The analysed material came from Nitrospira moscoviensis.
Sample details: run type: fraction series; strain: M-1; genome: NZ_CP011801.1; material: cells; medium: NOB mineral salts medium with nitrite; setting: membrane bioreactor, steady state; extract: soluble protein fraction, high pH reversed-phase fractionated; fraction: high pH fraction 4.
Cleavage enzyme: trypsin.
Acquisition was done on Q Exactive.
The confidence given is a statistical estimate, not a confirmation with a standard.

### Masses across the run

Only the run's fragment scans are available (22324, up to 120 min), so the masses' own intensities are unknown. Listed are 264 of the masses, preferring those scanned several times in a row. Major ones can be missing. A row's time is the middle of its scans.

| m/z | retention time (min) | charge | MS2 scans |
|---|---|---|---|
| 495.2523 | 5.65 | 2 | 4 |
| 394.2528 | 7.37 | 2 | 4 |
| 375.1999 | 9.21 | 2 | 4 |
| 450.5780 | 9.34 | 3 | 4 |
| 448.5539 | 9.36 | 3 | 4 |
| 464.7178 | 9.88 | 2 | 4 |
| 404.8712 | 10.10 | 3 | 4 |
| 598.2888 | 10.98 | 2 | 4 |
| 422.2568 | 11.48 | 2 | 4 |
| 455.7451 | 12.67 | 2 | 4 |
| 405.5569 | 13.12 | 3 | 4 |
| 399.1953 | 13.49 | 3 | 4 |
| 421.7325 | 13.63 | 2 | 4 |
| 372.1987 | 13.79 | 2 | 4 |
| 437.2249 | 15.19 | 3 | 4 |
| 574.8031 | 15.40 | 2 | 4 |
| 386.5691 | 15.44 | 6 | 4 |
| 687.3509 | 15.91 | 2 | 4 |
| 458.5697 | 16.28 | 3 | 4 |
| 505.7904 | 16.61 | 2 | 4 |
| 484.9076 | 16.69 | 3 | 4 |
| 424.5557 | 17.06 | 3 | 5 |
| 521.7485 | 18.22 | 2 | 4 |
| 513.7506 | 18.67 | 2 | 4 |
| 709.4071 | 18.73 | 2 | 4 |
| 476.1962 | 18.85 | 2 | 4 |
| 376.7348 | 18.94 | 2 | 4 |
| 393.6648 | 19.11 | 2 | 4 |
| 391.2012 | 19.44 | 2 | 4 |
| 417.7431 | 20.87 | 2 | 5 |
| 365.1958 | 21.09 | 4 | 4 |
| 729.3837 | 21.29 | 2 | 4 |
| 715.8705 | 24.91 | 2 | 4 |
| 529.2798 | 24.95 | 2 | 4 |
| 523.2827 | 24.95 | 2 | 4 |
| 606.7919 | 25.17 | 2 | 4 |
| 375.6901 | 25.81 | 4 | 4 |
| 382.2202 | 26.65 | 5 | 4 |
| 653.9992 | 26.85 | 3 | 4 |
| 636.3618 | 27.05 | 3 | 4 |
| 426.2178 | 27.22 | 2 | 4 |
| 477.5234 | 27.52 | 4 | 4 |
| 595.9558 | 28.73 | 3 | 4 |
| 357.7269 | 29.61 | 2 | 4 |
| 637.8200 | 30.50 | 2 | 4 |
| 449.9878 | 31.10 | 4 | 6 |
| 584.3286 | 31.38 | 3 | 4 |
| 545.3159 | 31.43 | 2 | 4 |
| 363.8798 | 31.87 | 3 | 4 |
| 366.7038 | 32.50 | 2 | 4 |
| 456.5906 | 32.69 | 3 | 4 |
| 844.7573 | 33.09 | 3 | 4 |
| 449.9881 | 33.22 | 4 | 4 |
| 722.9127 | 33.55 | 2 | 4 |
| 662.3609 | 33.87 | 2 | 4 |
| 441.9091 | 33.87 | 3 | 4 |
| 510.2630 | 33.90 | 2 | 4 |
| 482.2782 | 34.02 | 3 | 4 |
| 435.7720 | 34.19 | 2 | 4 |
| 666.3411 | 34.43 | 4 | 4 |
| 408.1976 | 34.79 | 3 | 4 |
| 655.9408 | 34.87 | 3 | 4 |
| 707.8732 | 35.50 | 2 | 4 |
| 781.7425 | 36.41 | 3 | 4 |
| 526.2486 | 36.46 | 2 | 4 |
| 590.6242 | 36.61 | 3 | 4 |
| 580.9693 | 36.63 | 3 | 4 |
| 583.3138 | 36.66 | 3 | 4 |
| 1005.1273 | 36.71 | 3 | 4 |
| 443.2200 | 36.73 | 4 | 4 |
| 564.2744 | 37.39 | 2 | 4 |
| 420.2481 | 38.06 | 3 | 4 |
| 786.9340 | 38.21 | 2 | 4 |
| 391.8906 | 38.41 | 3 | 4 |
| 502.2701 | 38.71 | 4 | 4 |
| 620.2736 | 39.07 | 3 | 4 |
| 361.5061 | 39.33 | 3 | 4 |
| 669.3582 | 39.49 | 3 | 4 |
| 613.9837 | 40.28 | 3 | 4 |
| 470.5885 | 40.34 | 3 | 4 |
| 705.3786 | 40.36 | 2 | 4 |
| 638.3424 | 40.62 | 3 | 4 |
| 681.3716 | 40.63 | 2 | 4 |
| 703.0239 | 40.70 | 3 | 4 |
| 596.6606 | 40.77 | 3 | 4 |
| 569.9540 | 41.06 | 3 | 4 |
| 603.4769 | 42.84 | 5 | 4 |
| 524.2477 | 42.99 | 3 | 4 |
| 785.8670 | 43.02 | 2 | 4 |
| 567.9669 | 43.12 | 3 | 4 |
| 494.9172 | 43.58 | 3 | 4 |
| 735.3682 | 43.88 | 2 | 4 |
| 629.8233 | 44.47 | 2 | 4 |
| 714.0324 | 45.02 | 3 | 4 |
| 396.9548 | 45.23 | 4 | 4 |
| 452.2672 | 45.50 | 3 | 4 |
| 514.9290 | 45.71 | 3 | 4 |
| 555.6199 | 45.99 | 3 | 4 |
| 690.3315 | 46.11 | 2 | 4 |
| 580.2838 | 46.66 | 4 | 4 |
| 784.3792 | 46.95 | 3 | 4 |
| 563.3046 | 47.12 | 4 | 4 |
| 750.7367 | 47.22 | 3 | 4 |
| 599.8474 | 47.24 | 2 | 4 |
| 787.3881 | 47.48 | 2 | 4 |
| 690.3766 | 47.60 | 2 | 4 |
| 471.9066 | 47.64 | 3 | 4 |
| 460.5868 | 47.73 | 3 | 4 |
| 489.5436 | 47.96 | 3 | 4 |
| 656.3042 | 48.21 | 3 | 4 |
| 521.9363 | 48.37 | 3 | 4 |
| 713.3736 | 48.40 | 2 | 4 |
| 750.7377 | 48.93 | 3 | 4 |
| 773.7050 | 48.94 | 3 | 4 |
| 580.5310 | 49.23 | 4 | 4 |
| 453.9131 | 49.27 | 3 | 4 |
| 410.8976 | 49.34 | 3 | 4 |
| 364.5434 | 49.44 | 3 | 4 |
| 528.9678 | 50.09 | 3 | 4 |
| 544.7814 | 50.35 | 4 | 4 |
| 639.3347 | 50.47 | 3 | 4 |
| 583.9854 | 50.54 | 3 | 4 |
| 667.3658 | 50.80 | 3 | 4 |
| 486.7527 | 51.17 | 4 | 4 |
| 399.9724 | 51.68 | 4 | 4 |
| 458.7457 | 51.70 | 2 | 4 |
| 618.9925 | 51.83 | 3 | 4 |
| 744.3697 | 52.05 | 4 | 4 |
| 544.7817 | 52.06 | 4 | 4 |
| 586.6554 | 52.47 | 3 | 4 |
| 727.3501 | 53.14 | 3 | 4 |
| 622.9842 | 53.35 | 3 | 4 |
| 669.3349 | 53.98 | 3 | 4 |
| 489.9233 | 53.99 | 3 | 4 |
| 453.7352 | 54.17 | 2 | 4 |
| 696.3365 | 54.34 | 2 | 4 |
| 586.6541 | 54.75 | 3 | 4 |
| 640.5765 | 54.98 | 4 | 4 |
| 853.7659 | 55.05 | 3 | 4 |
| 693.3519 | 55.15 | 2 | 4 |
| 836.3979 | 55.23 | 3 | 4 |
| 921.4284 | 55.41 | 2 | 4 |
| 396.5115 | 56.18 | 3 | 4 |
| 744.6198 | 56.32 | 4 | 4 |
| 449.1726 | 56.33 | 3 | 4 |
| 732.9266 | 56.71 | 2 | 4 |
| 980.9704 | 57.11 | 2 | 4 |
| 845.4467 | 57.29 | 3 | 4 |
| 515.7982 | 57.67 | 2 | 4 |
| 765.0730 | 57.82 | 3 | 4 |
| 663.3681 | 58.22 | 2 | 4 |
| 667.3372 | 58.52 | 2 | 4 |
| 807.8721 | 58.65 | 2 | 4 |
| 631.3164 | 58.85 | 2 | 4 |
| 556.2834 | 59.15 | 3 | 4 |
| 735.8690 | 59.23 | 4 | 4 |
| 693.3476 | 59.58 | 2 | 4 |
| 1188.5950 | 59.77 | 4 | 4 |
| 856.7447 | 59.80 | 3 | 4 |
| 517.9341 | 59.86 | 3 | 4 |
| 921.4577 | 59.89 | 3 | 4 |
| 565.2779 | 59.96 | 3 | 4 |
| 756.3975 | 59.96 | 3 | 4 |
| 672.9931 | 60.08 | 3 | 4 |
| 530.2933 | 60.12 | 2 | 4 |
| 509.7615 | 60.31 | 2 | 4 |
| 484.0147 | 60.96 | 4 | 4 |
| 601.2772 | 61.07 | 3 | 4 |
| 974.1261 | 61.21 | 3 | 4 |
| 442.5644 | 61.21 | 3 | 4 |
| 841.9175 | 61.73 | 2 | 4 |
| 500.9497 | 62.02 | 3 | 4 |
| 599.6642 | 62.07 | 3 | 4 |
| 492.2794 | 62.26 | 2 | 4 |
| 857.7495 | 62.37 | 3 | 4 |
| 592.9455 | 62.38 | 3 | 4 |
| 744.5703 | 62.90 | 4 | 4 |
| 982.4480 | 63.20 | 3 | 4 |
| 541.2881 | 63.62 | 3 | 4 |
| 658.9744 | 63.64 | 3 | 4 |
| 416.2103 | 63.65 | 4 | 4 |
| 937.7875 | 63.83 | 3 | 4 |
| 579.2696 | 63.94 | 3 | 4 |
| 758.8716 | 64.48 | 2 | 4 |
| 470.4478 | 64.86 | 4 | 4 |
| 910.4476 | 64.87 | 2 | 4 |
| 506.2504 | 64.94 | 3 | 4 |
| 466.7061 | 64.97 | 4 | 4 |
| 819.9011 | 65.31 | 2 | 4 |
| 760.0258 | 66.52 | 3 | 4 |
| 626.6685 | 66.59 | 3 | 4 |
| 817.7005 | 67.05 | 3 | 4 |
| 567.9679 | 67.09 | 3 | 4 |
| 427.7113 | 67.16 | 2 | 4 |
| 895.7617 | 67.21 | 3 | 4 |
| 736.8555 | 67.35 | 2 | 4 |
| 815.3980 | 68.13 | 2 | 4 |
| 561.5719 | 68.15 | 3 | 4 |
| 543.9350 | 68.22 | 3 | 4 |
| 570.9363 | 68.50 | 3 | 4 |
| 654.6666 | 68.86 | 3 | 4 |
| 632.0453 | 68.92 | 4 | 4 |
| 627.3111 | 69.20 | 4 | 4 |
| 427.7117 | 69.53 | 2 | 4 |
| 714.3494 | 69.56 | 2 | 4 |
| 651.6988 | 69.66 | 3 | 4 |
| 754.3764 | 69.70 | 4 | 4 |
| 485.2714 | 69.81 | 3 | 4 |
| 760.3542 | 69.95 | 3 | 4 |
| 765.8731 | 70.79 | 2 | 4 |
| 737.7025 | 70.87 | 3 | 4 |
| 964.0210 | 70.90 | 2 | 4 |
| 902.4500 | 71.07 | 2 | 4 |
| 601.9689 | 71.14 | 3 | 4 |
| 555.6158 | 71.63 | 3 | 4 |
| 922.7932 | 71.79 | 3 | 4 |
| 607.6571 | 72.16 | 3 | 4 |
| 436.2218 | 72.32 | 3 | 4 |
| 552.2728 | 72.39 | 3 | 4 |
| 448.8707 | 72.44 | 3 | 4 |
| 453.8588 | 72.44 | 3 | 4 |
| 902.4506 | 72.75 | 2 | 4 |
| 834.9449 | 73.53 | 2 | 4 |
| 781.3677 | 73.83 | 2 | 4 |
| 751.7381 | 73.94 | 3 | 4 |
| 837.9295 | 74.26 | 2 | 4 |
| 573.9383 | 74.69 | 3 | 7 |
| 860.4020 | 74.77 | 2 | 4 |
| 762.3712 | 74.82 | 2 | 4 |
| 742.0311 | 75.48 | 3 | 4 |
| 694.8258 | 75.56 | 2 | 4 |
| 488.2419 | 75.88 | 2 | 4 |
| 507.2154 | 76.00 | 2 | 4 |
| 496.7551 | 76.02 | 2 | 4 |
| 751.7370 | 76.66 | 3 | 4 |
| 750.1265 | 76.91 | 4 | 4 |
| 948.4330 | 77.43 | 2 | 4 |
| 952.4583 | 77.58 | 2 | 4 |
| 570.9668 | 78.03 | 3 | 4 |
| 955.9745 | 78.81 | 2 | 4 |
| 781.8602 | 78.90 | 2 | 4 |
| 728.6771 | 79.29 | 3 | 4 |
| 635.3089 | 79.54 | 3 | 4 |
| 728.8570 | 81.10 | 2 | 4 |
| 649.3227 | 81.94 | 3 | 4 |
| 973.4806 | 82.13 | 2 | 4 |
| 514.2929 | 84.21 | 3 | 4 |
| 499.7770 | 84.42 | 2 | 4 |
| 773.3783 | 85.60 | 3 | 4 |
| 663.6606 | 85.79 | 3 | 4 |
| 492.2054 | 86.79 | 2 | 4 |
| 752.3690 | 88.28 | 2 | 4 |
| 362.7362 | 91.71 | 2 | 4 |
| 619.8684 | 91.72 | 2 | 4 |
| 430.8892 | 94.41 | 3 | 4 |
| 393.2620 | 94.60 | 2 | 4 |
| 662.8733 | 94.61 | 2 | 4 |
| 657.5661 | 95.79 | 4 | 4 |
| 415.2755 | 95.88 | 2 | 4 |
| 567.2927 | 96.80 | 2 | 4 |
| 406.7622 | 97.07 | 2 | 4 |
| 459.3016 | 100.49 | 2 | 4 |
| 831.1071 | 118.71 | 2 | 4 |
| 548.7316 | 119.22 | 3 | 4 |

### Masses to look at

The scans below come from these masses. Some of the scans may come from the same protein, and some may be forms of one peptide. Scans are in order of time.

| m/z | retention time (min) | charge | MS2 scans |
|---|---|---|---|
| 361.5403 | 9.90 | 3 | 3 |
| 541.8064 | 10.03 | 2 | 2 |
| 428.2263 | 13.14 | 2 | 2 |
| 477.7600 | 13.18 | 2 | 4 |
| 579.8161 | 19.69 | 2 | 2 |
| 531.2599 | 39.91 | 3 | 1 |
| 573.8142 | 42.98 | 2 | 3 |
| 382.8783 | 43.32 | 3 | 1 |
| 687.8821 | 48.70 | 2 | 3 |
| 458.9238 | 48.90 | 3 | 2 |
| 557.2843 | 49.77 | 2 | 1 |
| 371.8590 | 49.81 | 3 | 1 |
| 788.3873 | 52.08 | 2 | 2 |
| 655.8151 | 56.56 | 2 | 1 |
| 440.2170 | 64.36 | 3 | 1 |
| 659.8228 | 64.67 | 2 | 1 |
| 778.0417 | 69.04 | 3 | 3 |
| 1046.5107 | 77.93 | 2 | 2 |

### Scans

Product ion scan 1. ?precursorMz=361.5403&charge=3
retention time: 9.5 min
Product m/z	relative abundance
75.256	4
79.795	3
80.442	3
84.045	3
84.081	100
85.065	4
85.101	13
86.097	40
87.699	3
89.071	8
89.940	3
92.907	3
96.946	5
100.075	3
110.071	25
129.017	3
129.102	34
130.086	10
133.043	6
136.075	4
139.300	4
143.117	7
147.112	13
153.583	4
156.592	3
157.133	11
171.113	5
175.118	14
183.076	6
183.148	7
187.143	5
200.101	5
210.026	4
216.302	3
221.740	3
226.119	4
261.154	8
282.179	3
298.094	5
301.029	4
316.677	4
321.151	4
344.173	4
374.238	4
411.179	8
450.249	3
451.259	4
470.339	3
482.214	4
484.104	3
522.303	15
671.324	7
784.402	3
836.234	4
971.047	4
What it could be:
- KVALC[+57.0215]HINK	very high
Protein: YokE-like PH domain-containing protein (NITMOv2_0928, A0A0K2G9U2)
Matched peaks: 84.081: Imm-K-NH3; 86.097: Imm-L/I; 129.102: y1-H2O; 110.071: Imm-H; 147.112: y1; 130.086: y1-NH3; 261.154: y2; 411.179: internal-LC[+57.0215]H; 671.324: y5; 133.043: Imm-C(cam); 374.238: y3; 482.214: internal-ALC[+57.0215]H; 282.179: b3-NH3; 784.402: y6

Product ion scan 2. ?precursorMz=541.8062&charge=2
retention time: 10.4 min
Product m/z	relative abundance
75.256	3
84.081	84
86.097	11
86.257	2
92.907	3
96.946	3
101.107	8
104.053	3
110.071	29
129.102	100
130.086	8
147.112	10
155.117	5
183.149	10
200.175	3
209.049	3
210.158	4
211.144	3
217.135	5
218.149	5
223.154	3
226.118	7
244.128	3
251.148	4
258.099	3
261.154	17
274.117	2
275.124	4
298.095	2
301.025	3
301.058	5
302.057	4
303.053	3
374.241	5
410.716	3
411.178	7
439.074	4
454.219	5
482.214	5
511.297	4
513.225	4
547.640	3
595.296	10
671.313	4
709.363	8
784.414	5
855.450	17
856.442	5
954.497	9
The same neutral mass as scan 1, in a different charge state. Shared peaks include that scan's y1, y2, y3 and y6.
What it could be:
- KVALC[+57.0215]HINK	very high
Protein: YokE-like PH domain-containing protein (NITMOv2_0928, A0A0K2G9U2)
Matched peaks: 129.102: y1-H2O; 84.081: Imm-K-NH3; 110.071: Imm-H; 855.450: y7; 261.154: y2; 86.097: Imm-L/I; 147.112: y1; 101.107: a1; 130.086: y1-NH3; 411.178: internal-LC[+57.0215]H; 482.214: internal-ALC[+57.0215]H; 374.241: y3; 784.414: y6; 511.297: y4; 210.158: b2-H2O; 200.175: a2; 211.144: b2-NH3; 244.128: y2-NH3

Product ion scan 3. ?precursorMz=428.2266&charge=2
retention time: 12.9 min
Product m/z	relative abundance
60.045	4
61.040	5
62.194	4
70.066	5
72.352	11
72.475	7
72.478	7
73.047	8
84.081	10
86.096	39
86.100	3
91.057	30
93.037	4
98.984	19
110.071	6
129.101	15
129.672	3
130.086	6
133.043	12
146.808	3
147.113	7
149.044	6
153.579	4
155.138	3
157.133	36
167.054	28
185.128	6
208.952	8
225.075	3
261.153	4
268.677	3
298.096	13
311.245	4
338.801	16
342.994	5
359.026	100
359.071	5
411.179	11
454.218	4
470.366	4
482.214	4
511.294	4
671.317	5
Compared with scan 2, this peptide measures about 227.16 Da lighter. The peaks in common include that scan's y1, y2 and y4.
What it could be:
- ALC[+57.0215]HINK	moderate
Protein: YokE-like PH domain-containing protein (NITMOv2_0928, A0A0K2G9U2), if the peptide is right
Matched peaks: 86.096: Imm-L/I; 157.133: a2; 129.101: y1-H2O; 133.043: Imm-C(cam); 411.179: internal-LC[+57.0215]H; 84.081: Imm-K-NH3; 147.113: y1; 110.071: Imm-H; 130.086: y1-NH3; 185.128: b2; 671.317: y5; 482.214: b4; 261.153: y2; 511.294: y4; 454.218: a4

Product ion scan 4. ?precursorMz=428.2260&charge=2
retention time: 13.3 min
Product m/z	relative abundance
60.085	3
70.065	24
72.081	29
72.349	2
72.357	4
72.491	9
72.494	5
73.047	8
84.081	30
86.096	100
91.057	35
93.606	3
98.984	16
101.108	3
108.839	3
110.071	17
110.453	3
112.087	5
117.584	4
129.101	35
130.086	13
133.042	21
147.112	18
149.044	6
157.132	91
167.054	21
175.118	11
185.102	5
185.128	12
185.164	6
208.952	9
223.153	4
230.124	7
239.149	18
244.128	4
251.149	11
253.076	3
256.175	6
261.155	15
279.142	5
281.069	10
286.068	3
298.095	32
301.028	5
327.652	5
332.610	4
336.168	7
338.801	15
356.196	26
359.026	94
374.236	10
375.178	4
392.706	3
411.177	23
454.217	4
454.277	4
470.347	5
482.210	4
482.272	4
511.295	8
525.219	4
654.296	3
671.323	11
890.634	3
Against scan 2, this peptide measures about 227.16 Da lighter. Recurring here: that scan's y1, y2, y3 and y4.
What it could be:
- ALC[+57.0215]HINK	very high
Protein: YokE-like PH domain-containing protein (NITMOv2_0928, A0A0K2G9U2)
Matched peaks: 86.096: Imm-L/I; 157.132: a2; 129.101: y1-H2O; 84.081: Imm-K-NH3; 411.177: internal-LC[+57.0215]H; 133.042: Imm-C(cam); 147.112: y1; 110.071: Imm-H; 261.155: y2; 130.086: y1-NH3; 185.128: b2; 671.323: y5; 374.236: y3; 511.295: y4; 336.168: y5²⁺; 327.652: y5-NH3²⁺; 244.128: y2-NH3; 482.210: b4; 454.217: a4; 525.219: internal-C[+57.0215]HIN; 654.296: y5-NH3; 392.706: y6²⁺; 101.108: Imm-K

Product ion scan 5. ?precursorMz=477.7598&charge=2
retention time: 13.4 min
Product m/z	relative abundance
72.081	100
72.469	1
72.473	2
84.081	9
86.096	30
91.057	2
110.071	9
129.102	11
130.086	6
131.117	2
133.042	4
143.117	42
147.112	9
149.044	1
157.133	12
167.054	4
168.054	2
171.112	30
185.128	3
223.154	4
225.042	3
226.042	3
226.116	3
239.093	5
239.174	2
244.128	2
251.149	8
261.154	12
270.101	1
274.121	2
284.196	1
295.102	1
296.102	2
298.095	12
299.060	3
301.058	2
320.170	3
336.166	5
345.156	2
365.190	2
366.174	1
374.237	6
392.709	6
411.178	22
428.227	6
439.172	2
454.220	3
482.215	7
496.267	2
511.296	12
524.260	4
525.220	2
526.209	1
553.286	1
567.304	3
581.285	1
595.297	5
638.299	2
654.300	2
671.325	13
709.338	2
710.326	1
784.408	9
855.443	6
Relative to scan 4, this peptide measures about 99.07 Da heavier. Shared peaks include scan 4's y1, y2, y3, y4, y5, y5²⁺ and y6²⁺. Shifted by that mass: that scan's b2 to 284.196 (b3 here), b4 to 581.285 (b5 here).
What it could be:
- VALC[+57.0215]HINK	very high
Protein: YokE-like PH domain-containing protein (NITMOv2_0928, A0A0K2G9U2)
Matched peaks: 72.081: Imm-V; 143.117: a2; 86.096: Imm-L/I; 171.112: b2; 411.178: internal-LC[+57.0215]H; 671.325: y5; 261.154: y2; 298.095: internal-C[+57.0215]H; 157.133: internal-AL-CO; 511.296: y4; 129.102: y1-H2O; 84.081: Imm-K-NH3; 110.071: Imm-H; 147.112: y1; 784.408: y6; 251.149: internal-HI; 482.215: internal-ALC[+57.0215]H; 855.443: y7; 130.086: y1-NH3; 374.237: y3; 392.709: y6²⁺; 428.227: y7²⁺; 336.166: y5²⁺; 133.042: Imm-C(cam); 223.154: internal-HI-CO; 524.260: internal-LC[+57.0215]HI; 185.128: internal-AL; 525.220: internal-C[+57.0215]HIN; 244.128: y2-NH3; 654.300: y5-NH3; 274.121: internal-LC[+57.0215]; 365.190: internal-HIN; 345.156: internal-ALC[+57.0215]; 284.196: b3; 581.285: b5; 270.101: internal-C[+57.0215]H-CO; 553.286: a5

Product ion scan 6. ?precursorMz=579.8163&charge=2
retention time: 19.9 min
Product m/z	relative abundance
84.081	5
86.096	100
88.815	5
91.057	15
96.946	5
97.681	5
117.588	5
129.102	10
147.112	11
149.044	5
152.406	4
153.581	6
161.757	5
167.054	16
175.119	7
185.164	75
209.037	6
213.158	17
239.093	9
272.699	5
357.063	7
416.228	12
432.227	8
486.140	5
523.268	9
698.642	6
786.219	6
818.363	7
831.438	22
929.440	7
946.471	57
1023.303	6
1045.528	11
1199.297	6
What it could be:
- IVDGSVRPGMK	very high
Protein: Elongation factor 4 (lepA, A0A0K2GGF0)
Matched peaks: 86.096: Imm-L/I; 185.164: a2; 946.471: y9; 831.438: y8; 213.158: b2; 416.228: y8²⁺; 147.112: y1; 1045.528: y10; 129.102: y1-H2O; 523.268: y10²⁺; 432.227: y4; 929.440: y9-NH3; 84.081: Imm-K-NH3

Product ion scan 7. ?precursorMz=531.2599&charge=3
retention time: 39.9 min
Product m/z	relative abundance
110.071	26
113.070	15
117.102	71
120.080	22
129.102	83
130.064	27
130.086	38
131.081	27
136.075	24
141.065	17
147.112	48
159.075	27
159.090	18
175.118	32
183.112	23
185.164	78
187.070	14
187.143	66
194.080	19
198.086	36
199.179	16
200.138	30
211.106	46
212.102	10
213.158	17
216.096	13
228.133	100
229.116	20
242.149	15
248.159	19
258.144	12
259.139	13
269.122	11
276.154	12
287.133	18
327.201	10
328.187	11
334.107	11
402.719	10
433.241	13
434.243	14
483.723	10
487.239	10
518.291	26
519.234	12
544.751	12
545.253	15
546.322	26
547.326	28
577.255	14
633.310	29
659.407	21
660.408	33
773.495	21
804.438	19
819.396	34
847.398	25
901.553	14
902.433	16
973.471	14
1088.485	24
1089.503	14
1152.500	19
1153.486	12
What it could be:
- VQVIDAM[+15.9949]WDNKEK	very high
Protein: YokE-like PH domain-containing protein (NITMOv2_0928, A0A0K2G9U2)
Matched peaks: 228.133: b2; 129.102: y1-H2O; 147.112: y1; 211.106: b2-NH3; 130.086: y1-NH3; 819.396: y6; 200.138: a2; 633.310: y5; 518.291: y4; 1152.500: y9; 159.090: Imm-W; 902.433: y7-CH4SO; 973.471: y8-CH4SO; 519.234: y8²⁺; 276.154: y2; 258.144: y2-H2O; 334.107: internal-DAM[+15.9949]; 328.187: internal-VID; 483.723: y7²⁺; 487.239: y8-CH4SO²⁺; 327.201: b3
Probable second peptide in the scan: GTGALLLNATK (2+), giving 159.075: b2; 216.096: b3; 248.159: y2; 287.133: b4; 433.241: y4; 546.322: y5; 659.407: y6

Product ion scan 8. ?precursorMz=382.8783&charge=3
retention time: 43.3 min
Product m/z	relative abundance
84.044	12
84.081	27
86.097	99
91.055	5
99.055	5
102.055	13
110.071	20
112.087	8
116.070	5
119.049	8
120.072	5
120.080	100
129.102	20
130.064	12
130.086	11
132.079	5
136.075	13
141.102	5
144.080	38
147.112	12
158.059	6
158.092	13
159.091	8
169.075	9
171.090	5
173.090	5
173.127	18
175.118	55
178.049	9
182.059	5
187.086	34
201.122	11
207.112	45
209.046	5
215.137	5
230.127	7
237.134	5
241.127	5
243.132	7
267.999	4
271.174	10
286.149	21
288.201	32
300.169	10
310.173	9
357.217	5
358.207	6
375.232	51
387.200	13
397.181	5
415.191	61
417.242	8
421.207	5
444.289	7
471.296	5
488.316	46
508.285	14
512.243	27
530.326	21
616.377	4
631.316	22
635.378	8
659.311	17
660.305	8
What it could be:
- REEPFLSLR	very high
Protein: YokE-like PH domain-containing protein (NITMOv2_0928, A0A0K2G9U2)
Matched peaks: 120.080: Imm-F; 86.097: Imm-L/I; 415.191: b3; 175.118: y1; 375.232: y3; 488.316: y4; 288.201: y2; 512.243: b4; 631.316: a5; 286.149: b2; 173.127: internal-LS-CO; 659.311: b5; 158.092: y1-NH3; 102.055: Imm-E; 387.200: a3; 84.044: Imm-E-H2O; 201.122: internal-LS; 271.174: y2-NH3; 112.087: Imm-R-NH3; 635.378: y5; 358.207: y3-NH3; 397.181: b3-H2O; 421.207: b7-H2O²⁺

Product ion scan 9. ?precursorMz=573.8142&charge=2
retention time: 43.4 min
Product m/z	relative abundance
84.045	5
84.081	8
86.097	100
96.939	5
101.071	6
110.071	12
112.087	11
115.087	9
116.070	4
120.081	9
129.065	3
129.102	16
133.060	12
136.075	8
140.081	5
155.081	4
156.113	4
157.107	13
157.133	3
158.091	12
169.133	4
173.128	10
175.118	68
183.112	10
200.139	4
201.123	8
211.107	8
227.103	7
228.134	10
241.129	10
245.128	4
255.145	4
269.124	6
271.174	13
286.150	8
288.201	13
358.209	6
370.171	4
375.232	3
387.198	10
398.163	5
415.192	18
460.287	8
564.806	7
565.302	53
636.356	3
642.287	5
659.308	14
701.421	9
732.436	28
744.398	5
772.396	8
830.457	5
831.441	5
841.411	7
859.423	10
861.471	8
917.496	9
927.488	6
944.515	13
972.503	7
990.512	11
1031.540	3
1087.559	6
Same neutral mass as scan 8, in a different charge state and at about the same time. Shared peaks include scan 8's b2, b3, b5, y1, y2 and y3.
What it could be:
- REEPFLSLR	very high
Protein: YokE-like PH domain-containing protein (NITMOv2_0928, A0A0K2G9U2)
Matched peaks: 86.097: Imm-L/I; 175.118: y1; 565.302: parent-NH3²⁺; 732.436: y6; 415.192: b3; 659.308: b5; 271.174: y2-NH3; 288.201: y2; 157.107: y1-H2O; 944.515: a8; 158.091: y1-NH3; 112.087: Imm-R-NH3; 990.512: y8; 173.128: internal-LS-CO; 387.198: a3; 859.423: b7; 183.112: internal-LS-H2O; 120.081: Imm-F; 201.123: internal-LS; 861.471: y7; 286.150: b2; 772.396: b6; 227.103: internal-EP; 564.806: parent-H2O²⁺; 972.503: b8; 841.411: b7-H2O; 269.124: b2-NH3; 358.209: y3-NH3; 744.398: a6; 398.163: b3-NH3; 642.287: b5-NH3; 84.045: Imm-E-H2O; 245.128: internal-PF; 375.232: y3

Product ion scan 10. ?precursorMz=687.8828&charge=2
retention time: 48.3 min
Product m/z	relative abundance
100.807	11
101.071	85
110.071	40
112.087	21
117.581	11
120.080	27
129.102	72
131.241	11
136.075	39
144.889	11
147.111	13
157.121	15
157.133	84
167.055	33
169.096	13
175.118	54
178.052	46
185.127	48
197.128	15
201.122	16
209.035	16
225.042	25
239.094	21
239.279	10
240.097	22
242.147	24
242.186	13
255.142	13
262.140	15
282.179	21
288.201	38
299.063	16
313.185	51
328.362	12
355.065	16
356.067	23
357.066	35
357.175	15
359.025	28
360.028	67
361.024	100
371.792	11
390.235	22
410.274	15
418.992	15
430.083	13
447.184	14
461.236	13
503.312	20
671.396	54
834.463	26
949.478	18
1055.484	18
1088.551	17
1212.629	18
What it could be:
- ALQIDYPALKDK	very high
Protein: YokE-like PH domain-containing protein (NITMOv2_0928, A0A0K2G9U2)
Matched peaks: 101.071: Imm-Q; 157.133: a2; 129.102: y1-H2O; 671.396: y6; 313.185: b3; 185.127: b2; 136.075: Imm-Y; 834.463: y7; 390.235: y3; 282.179: internal-PAL; 503.312: y4; 949.478: y8; 262.140: y2; 410.274: internal-PALK; 357.175: internal-QID; 447.184: internal-DYPA; 147.111: y1

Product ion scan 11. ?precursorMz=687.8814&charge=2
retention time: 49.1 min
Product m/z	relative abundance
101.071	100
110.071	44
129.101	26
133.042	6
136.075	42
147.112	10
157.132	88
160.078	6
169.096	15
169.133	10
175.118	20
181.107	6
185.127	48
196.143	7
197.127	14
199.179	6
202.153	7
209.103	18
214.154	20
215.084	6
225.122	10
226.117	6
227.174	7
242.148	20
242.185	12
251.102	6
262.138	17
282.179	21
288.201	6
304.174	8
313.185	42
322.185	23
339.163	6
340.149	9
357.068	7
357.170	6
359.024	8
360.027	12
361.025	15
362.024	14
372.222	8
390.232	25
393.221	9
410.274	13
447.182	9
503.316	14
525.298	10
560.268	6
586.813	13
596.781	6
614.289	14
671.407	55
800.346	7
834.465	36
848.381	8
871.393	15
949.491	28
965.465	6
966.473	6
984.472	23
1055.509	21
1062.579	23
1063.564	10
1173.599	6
Same precursor as scan 10. The peaks in common include scan 10's b3, y1, y2, y3, y4, y6, y7 and y8.
What it could be:
- ALQIDYPALKDK	very high
Protein: YokE-like PH domain-containing protein (NITMOv2_0928, A0A0K2G9U2)
Matched peaks: 101.071: Imm-Q; 157.132: a2; 671.407: y6; 185.127: b2; 313.185: b3; 136.075: Imm-Y; 834.465: y7; 949.491: y8; 129.101: y1-H2O; 390.232: y3; 1062.579: y9; 282.179: internal-PAL; 214.154: internal-LQ-CO; 242.148: internal-LQ; 262.138: y2; 169.096: internal-PA; 503.316: y4; 410.274: internal-PALK; 586.813: y10-H2O²⁺; 242.185: internal-LK; 147.112: y1; 525.298: internal-PALKD; 447.182: internal-DYPA; 372.222: y3-H2O; 1173.599: y10-NH3
Probable second peptide in the scan: LAHALAADYFER (2+), giving 175.118: y1; 322.185: b3; 393.221: b4; 614.289: y4; 871.393: y7; 984.472: y8; 1055.509: y9

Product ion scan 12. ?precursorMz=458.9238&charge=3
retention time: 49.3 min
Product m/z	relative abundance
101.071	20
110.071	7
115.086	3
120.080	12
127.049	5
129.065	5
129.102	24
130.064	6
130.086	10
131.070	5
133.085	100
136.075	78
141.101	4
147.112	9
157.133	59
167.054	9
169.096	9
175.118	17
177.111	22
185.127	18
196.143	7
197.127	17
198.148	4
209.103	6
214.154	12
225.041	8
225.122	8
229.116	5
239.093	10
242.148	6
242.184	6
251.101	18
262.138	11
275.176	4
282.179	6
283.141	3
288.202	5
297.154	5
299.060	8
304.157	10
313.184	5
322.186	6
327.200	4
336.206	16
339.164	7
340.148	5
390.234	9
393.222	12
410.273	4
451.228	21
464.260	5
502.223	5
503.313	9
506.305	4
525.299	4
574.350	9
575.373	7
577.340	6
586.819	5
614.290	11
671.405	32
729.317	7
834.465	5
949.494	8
Same neutral mass as scan 11, at another charge and at about the same time. The peaks in common include that scan's b3, y1, y2, y3, y4, y6, y7 and y8.
What it could be:
- ALQIDYPALKDK	very high
Protein: YokE-like PH domain-containing protein (NITMOv2_0928, A0A0K2G9U2)
Matched peaks: 136.075: Imm-Y; 157.133: a2; 671.405: y6; 129.102: y1-H2O; 101.071: Imm-Q; 185.127: b2; 336.206: y6²⁺; 262.138: y2; 130.086: y1-NH3; 574.350: y5; 147.112: y1; 390.234: y3; 503.313: y4; 949.494: y8; 282.179: internal-PAL; 313.184: b3; 586.819: y10-H2O²⁺; 834.465: y7; 525.299: internal-PALKD; 327.200: y6-H2O²⁺; 410.273: internal-PALK
Probable second peptide in the scan: LAHALAADYFER (3+), giving 175.118: y1; 304.157: y2; 322.186: b3; 393.222: b4; 451.228: y3; 506.305: b5; 577.340: b6; 614.290: y4; 729.317: y5

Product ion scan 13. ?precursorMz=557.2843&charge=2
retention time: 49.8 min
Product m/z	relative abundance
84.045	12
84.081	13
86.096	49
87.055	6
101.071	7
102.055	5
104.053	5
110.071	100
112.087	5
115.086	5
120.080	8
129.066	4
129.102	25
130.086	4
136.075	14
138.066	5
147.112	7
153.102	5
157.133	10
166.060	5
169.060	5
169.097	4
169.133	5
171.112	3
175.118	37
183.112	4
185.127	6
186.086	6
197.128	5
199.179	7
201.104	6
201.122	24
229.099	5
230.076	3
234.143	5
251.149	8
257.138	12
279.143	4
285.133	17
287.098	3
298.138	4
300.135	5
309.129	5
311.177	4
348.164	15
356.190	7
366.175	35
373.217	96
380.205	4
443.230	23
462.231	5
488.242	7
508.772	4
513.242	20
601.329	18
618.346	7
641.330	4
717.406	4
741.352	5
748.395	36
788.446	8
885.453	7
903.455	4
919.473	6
What it could be:
- DIHFLDPTR	very high
Protein: Elongation factor 4 (lepA, A0A0K2GGF0)
Matched peaks: 110.071: Imm-H; 373.217: y3; 86.096: Imm-L/I; 175.118: y1; 748.395: y6; 366.175: b3; 201.122: a2; 443.230: y7²⁺; 513.242: b4; 601.329: y5; 285.133: internal-HF; 348.164: b3-H2O; 257.138: internal-HF-CO; 120.080: Imm-F; 251.149: internal-IH; 885.453: y7; 488.242: y4; 356.190: y3-NH3; 112.087: Imm-R-NH3; 741.352: b6

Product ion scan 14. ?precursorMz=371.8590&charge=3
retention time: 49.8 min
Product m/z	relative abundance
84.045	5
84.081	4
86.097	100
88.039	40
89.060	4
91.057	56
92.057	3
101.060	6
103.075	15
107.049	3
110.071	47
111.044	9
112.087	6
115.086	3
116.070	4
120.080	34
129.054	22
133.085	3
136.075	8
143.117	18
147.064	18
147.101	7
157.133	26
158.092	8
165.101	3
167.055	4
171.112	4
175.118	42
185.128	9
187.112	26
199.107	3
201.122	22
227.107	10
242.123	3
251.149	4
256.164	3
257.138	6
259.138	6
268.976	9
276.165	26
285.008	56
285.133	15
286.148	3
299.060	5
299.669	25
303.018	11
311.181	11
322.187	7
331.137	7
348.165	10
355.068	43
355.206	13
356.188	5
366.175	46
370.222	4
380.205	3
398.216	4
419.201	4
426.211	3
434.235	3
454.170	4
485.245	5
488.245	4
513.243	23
Same neutral mass as scan 13, in a different charge state and at about the same time. Shared peaks include scan 13's b3, b4, y1 and y4.
What it could be:
- DIHFLDPTR	very high
Protein: Elongation factor 4 (lepA, A0A0K2GGF0)
Matched peaks: 86.097: Imm-L/I; 110.071: Imm-H; 366.175: b3; 175.118: y1; 88.039: a1; 120.080: Imm-F; 187.112: y3²⁺; 276.165: y2; 513.243: b4; 201.122: a2; 285.133: internal-HF; 355.206: y3-H2O; 348.165: b3-H2O; 158.092: y1-NH3; 257.138: internal-HF-CO; 259.138: y2-NH3; 112.087: Imm-R-NH3; 356.188: y3-NH3; 485.245: a4; 398.216: internal-IHF; 171.112: internal-PT-CO; 488.245: y4; 251.149: internal-IH; 199.107: internal-PT

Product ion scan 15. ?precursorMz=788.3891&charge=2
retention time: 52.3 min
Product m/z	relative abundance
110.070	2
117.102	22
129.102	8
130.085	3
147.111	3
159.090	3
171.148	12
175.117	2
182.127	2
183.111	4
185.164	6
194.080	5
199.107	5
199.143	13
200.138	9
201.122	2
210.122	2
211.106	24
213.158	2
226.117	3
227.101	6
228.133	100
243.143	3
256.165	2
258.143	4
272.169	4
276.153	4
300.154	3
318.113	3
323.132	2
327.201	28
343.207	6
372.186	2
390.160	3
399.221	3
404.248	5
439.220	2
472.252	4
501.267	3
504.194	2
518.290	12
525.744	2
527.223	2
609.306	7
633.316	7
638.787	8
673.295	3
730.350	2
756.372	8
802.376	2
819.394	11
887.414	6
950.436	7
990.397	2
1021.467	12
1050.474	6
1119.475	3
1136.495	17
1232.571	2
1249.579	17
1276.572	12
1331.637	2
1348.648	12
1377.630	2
Against scan 7, the neutral mass is about 15.99 Da lighter. Recurring here: that scan's b2, b3, y1, y2, y4, y5 and y6. Moved by the same mass: that scan's y9 to 1136.495.
What it could be:
- VQVIDAMWDNKEK	very high
Protein: YokE-like PH domain-containing protein (NITMOv2_0928, A0A0K2G9U2)
Matched peaks: 228.133: b2; 327.201: b3; 211.106: b2-NH3; 1136.495: y9; 1249.579: y10; 1021.467: y8; 518.290: y4; 1348.648: y11; 819.394: y6; 200.138: a2; 129.102: y1-H2O; 633.316: y5; 950.436: y7; 185.164: internal-VI-CO; 404.248: y3; 258.143: y2-H2O; 276.153: y2; 300.154: internal-IDA; 243.143: internal-NK; 399.221: internal-VIDA; 159.090: Imm-W; 1119.475: y9-NH3; 130.085: y1-NH3; 147.111: y1; 501.267: y4-NH3; 213.158: internal-VI; 730.350: y12-NH3²⁺; 372.186: internal-NKE; 210.122: b2-H2O
Probable second peptide in the scan: VVTPEYMFHEAPR (2+), giving 175.117: y1; 199.143: b2; 272.169: y2; 343.207: y3; 472.252: y4; 609.306: y5; 756.372: y6; 887.414: y7; 1050.474: y8; 1276.572: y10

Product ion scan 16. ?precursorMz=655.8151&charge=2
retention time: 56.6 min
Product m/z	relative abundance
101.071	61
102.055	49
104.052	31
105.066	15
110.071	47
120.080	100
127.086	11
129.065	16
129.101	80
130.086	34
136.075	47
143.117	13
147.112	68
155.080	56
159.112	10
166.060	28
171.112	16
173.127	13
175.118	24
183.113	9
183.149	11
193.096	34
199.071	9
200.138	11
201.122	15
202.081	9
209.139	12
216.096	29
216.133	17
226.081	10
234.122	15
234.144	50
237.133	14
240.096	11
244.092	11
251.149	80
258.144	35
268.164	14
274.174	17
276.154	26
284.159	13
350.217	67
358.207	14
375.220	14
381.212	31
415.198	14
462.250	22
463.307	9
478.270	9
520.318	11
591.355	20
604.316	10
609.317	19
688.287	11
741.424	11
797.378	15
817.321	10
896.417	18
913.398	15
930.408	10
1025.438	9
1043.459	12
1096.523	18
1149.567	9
What it could be:
- PGLM[+15.9949]SADEIFSK	very high
Protein: YokE-like PH domain-containing protein (NITMOv2_0928, A0A0K2G9U2)
Matched peaks: 120.080: Imm-F; 129.101: y1-H2O; 147.112: y1; 155.080: b2; 234.144: y2; 102.055: Imm-E; 130.086: y1-NH3; 381.212: y3; 104.052: Imm-M; 896.417: y8; 216.133: y2-H2O; 415.198: b4; 268.164: b3; 1043.459: y9; 127.086: a2; 688.287: b7; 930.408: b9; 817.321: b8; 1025.438: y9-H2O; 1149.567: y11-CH4SO

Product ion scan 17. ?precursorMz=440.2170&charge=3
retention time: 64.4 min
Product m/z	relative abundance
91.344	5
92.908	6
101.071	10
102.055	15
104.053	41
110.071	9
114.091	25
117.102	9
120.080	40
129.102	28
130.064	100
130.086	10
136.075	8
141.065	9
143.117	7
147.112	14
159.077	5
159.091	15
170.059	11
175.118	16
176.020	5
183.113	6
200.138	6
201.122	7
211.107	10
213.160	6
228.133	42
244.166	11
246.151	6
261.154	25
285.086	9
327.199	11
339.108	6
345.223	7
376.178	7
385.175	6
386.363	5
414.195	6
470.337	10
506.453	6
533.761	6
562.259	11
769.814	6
Compared with scan 15, the neutral mass is about 257.13 Da lighter. Recurring here: scan 15's b2, b3 and y1. Shifted by that mass: scan 15's y4 to 261.154 (y2 here), y5 to 376.178 (y3 here), y6 to 562.259 (y4 here).
What it could be:
- VQVIDAMWDNK	very high
Protein: YokE-like PH domain-containing protein (NITMOv2_0928, A0A0K2G9U2)
Matched peaks: 228.133: b2; 104.053: Imm-M; 129.102: y1-H2O; 261.154: y2; 159.091: Imm-W; 147.112: y1; 562.259: y4; 327.199: b3; 211.107: b2-NH3; 101.071: Imm-Q; 130.086: y1-NH3; 376.178: y3; 200.138: a2

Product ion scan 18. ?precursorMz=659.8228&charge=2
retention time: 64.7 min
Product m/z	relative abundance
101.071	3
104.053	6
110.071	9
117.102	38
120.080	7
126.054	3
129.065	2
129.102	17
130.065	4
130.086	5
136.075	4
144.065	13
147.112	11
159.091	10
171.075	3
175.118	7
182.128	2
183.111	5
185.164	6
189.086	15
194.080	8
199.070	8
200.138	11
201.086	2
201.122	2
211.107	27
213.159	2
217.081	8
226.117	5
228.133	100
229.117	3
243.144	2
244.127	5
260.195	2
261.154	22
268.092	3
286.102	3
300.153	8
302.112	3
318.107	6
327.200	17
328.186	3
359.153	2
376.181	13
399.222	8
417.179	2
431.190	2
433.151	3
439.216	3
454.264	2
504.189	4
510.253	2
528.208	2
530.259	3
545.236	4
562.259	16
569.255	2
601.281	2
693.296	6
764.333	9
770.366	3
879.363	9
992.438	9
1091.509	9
The same neutral mass as scan 17, at another charge and at about the same time. Recurring here: that scan's b2, b3, y1, y2, y3 and y4.
What it could be:
- VQVIDAMWDNK	very high
Protein: YokE-like PH domain-containing protein (NITMOv2_0928, A0A0K2G9U2)
Matched peaks: 228.133: b2; 211.107: b2-NH3; 261.154: y2; 327.200: b3; 129.102: y1-H2O; 562.259: y4; 376.181: y3; 147.112: y1; 200.138: a2; 159.091: Imm-W; 764.333: y6; 1091.509: y9; 992.438: y8; 879.363: y7; 300.153: internal-IDA; 399.222: internal-VIDA; 104.053: Imm-M; 318.107: internal-DAM; 693.296: y5; 185.164: internal-VI-CO; 130.086: y1-NH3; 244.127: y2-NH3; 545.236: y4-NH3; 504.189: internal-DAMW; 229.117: internal-ID; 328.186: internal-VID; 302.112: internal-WD; 101.071: Imm-Q; 433.151: internal-MWD; 213.159: internal-VI; 431.190: internal-IDAM; 359.153: y3-NH3; 601.281: y10-H2O²⁺; 201.122: internal-ID-CO; 243.144: y2-H2O

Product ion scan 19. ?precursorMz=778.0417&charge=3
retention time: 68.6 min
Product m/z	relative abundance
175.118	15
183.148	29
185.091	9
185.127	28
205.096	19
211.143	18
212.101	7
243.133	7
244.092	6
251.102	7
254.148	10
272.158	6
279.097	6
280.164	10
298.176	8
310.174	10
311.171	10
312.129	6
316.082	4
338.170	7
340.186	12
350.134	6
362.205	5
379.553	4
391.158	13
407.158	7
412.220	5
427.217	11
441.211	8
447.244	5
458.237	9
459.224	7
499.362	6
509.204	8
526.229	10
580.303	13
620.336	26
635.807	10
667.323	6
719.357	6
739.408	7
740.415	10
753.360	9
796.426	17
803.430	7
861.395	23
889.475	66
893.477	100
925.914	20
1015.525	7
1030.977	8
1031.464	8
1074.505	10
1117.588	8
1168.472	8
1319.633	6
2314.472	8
What it could be:
- ALSPLESEWDSSHPGPPEQLR	very high
Protein: Uncharacterized protein (NITMOv2_0168, A0A0K2G6N5)
Matched peaks: 893.477: y8; 185.127: b2; 861.395: y15²⁺; 925.914: y16²⁺; 796.426: y7; 175.118: y1; 340.186: internal-PLE; 427.217: internal-SPLE; 1074.505: y19²⁺; 254.148: b3-H2O; 280.164: internal-LSP-H2O; 753.360: y13²⁺; 298.176: internal-LSP; 1030.977: y18²⁺; 1117.588: y10; 739.408: y6; 1319.633: y12; 312.129: internal-SSH; 272.158: b3; 447.244: y8²⁺

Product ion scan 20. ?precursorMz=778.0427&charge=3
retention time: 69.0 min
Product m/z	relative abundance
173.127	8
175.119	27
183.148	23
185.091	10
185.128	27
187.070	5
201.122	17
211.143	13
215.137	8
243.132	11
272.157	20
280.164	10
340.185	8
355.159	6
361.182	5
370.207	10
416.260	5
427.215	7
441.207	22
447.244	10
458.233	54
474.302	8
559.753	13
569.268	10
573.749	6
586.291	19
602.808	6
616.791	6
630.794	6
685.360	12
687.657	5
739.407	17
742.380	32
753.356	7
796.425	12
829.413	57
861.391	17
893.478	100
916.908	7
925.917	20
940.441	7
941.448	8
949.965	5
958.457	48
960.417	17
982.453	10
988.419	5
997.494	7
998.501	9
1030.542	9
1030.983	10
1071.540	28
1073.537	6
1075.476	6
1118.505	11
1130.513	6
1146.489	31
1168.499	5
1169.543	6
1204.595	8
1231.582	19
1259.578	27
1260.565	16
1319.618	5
The same precursor as scan 19 and at about the same time. Shared peaks include scan 19's y7, y8, y8²⁺, y12, y13²⁺, y15²⁺, y16²⁺ and y18²⁺.
What it could be:
- ALSPLESEWDSSHPGPPEQLR	very high
Protein: Uncharacterized protein (NITMOv2_0168, A0A0K2G6N5)
Matched peaks: 893.478: y8; 185.128: b2; 175.119: y1; 925.917: y16²⁺; 272.157: b3; 739.407: y6; 861.391: y15²⁺; 796.425: y7; 447.244: y8²⁺; 370.207: y6²⁺; 1030.983: y18²⁺; 982.453: y17²⁺; 1030.542: y9; 1204.595: y11; 340.185: internal-PLE; 916.908: y16-H2O²⁺; 427.215: internal-SPLE; 753.356: y13²⁺; 602.808: y11²⁺; 355.159: internal-PEQ; 1319.618: y12; 687.657: y18³⁺; 416.260: y3

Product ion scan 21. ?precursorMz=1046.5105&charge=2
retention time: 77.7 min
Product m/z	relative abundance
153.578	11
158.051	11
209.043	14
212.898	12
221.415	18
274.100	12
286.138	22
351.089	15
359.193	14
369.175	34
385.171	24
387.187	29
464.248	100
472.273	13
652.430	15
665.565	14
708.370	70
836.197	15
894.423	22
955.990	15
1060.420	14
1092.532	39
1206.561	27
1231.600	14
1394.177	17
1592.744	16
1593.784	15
What it could be:
- IGDTITDAVNPTGEPFPGYK	high
Protein: Elongation factor 4 (lepA, A0A0K2GGF0)
Matched peaks: 464.248: y4; 708.370: y6; 1092.532: y10; 369.175: b4-H2O; 387.187: b4; 1206.561: y11; 385.171: internal-PTGE; 286.138: b3; 894.423: y8; 1592.744: y15; 359.193: a4; 274.100: internal-GDT

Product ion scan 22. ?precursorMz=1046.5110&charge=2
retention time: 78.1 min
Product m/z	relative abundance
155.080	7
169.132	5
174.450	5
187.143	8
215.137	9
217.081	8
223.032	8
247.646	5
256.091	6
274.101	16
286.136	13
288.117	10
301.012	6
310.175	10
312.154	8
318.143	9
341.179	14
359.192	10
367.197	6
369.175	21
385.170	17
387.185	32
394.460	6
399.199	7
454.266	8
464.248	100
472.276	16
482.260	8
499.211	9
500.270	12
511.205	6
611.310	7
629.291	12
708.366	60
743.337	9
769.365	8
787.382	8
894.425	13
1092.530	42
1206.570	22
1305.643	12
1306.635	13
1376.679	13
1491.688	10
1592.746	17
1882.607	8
Same precursor as scan 21 and at about the same time. Recurring here: that scan's b3, b4, y4, y6, y8, y10, y11 and y15.
What it could be:
- IGDTITDAVNPTGEPFPGYK	very high
Protein: Elongation factor 4 (lepA, A0A0K2GGF0)
Matched peaks: 464.248: y4; 708.366: y6; 1092.530: y10; 387.185: b4; 1206.570: y11; 369.175: b4-H2O; 1592.746: y15; 385.170: internal-PTGE; 472.276: a5; 274.101: internal-GDT; 894.425: y8; 1376.679: y13; 286.136: b3; 500.270: b5; 1305.643: y12; 629.291: internal-PTGEPF; 359.192: a4; 310.175: y2; 288.117: internal-TDA; 1491.688: y14; 215.137: internal-TI; 318.143: internal-PGY; 482.260: b5-H2O; 217.081: internal-DT; 787.382: b8; 187.143: internal-TI-CO; 769.365: b8-H2O; 611.310: y5; 399.199: internal-PFPG; 155.080: internal-PG; 367.197: y3; 256.091: internal-GDT-H2O

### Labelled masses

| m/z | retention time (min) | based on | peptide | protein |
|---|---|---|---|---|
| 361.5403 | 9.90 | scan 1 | KVALC[+57.0215]HINK | YokE-like PH domain-containing protein (A0A0K2G9U2) |
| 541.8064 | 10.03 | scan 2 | KVALC[+57.0215]HINK | YokE-like PH domain-containing protein (A0A0K2G9U2) |
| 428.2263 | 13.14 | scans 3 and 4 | ALC[+57.0215]HINK | YokE-like PH domain-containing protein (A0A0K2G9U2) |
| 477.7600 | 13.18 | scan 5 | VALC[+57.0215]HINK | YokE-like PH domain-containing protein (A0A0K2G9U2) |
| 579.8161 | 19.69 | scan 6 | IVDGSVRPGMK | lepA |
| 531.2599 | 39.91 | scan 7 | VQVIDAM[+15.9949]WDNKEK | YokE-like PH domain-containing protein (A0A0K2G9U2) |
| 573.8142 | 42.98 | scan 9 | REEPFLSLR | YokE-like PH domain-containing protein (A0A0K2G9U2) |
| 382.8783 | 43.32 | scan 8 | REEPFLSLR | YokE-like PH domain-containing protein (A0A0K2G9U2) |
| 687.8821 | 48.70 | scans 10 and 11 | ALQIDYPALKDK | YokE-like PH domain-containing protein (A0A0K2G9U2) |
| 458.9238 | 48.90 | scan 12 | ALQIDYPALKDK | YokE-like PH domain-containing protein (A0A0K2G9U2) |
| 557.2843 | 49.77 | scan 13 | DIHFLDPTR | lepA |
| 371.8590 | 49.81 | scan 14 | DIHFLDPTR | lepA |
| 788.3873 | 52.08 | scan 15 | VQVIDAMWDNKEK | YokE-like PH domain-containing protein (A0A0K2G9U2) |
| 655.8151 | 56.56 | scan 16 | PGLM[+15.9949]SADEIFSK | YokE-like PH domain-containing protein (A0A0K2G9U2) |
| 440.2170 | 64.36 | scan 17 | VQVIDAMWDNK | YokE-like PH domain-containing protein (A0A0K2G9U2) |
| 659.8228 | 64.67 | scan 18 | VQVIDAMWDNK | YokE-like PH domain-containing protein (A0A0K2G9U2) |
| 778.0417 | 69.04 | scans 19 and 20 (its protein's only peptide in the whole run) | ALSPLESEWDSSHPGPPEQLR | Uncharacterized protein (A0A0K2G6N5) (rests on one peptide) |
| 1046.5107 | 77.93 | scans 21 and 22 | IGDTITDAVNPTGEPFPGYK | lepA |

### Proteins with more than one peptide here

- Scans 1, 2, 4, 5, 7, 8, 9, 10, 11, 12, 15, 16, 17 and 18: 8 peptides of YokE-like PH domain-containing protein (NITMOv2_0928, A0A0K2G9U2). These scans cover residues 2-13, 28-39, 48-56, 102-114 and 116-124 of its 160 residues. Scan 3 may belong here too.
- Scans 6, 13, 14, 21 and 22: 3 peptides of Elongation factor 4 (lepA, A0A0K2GGF0). These scans cover residues 213-223, 271-290 and 432-440 of its 599 residues.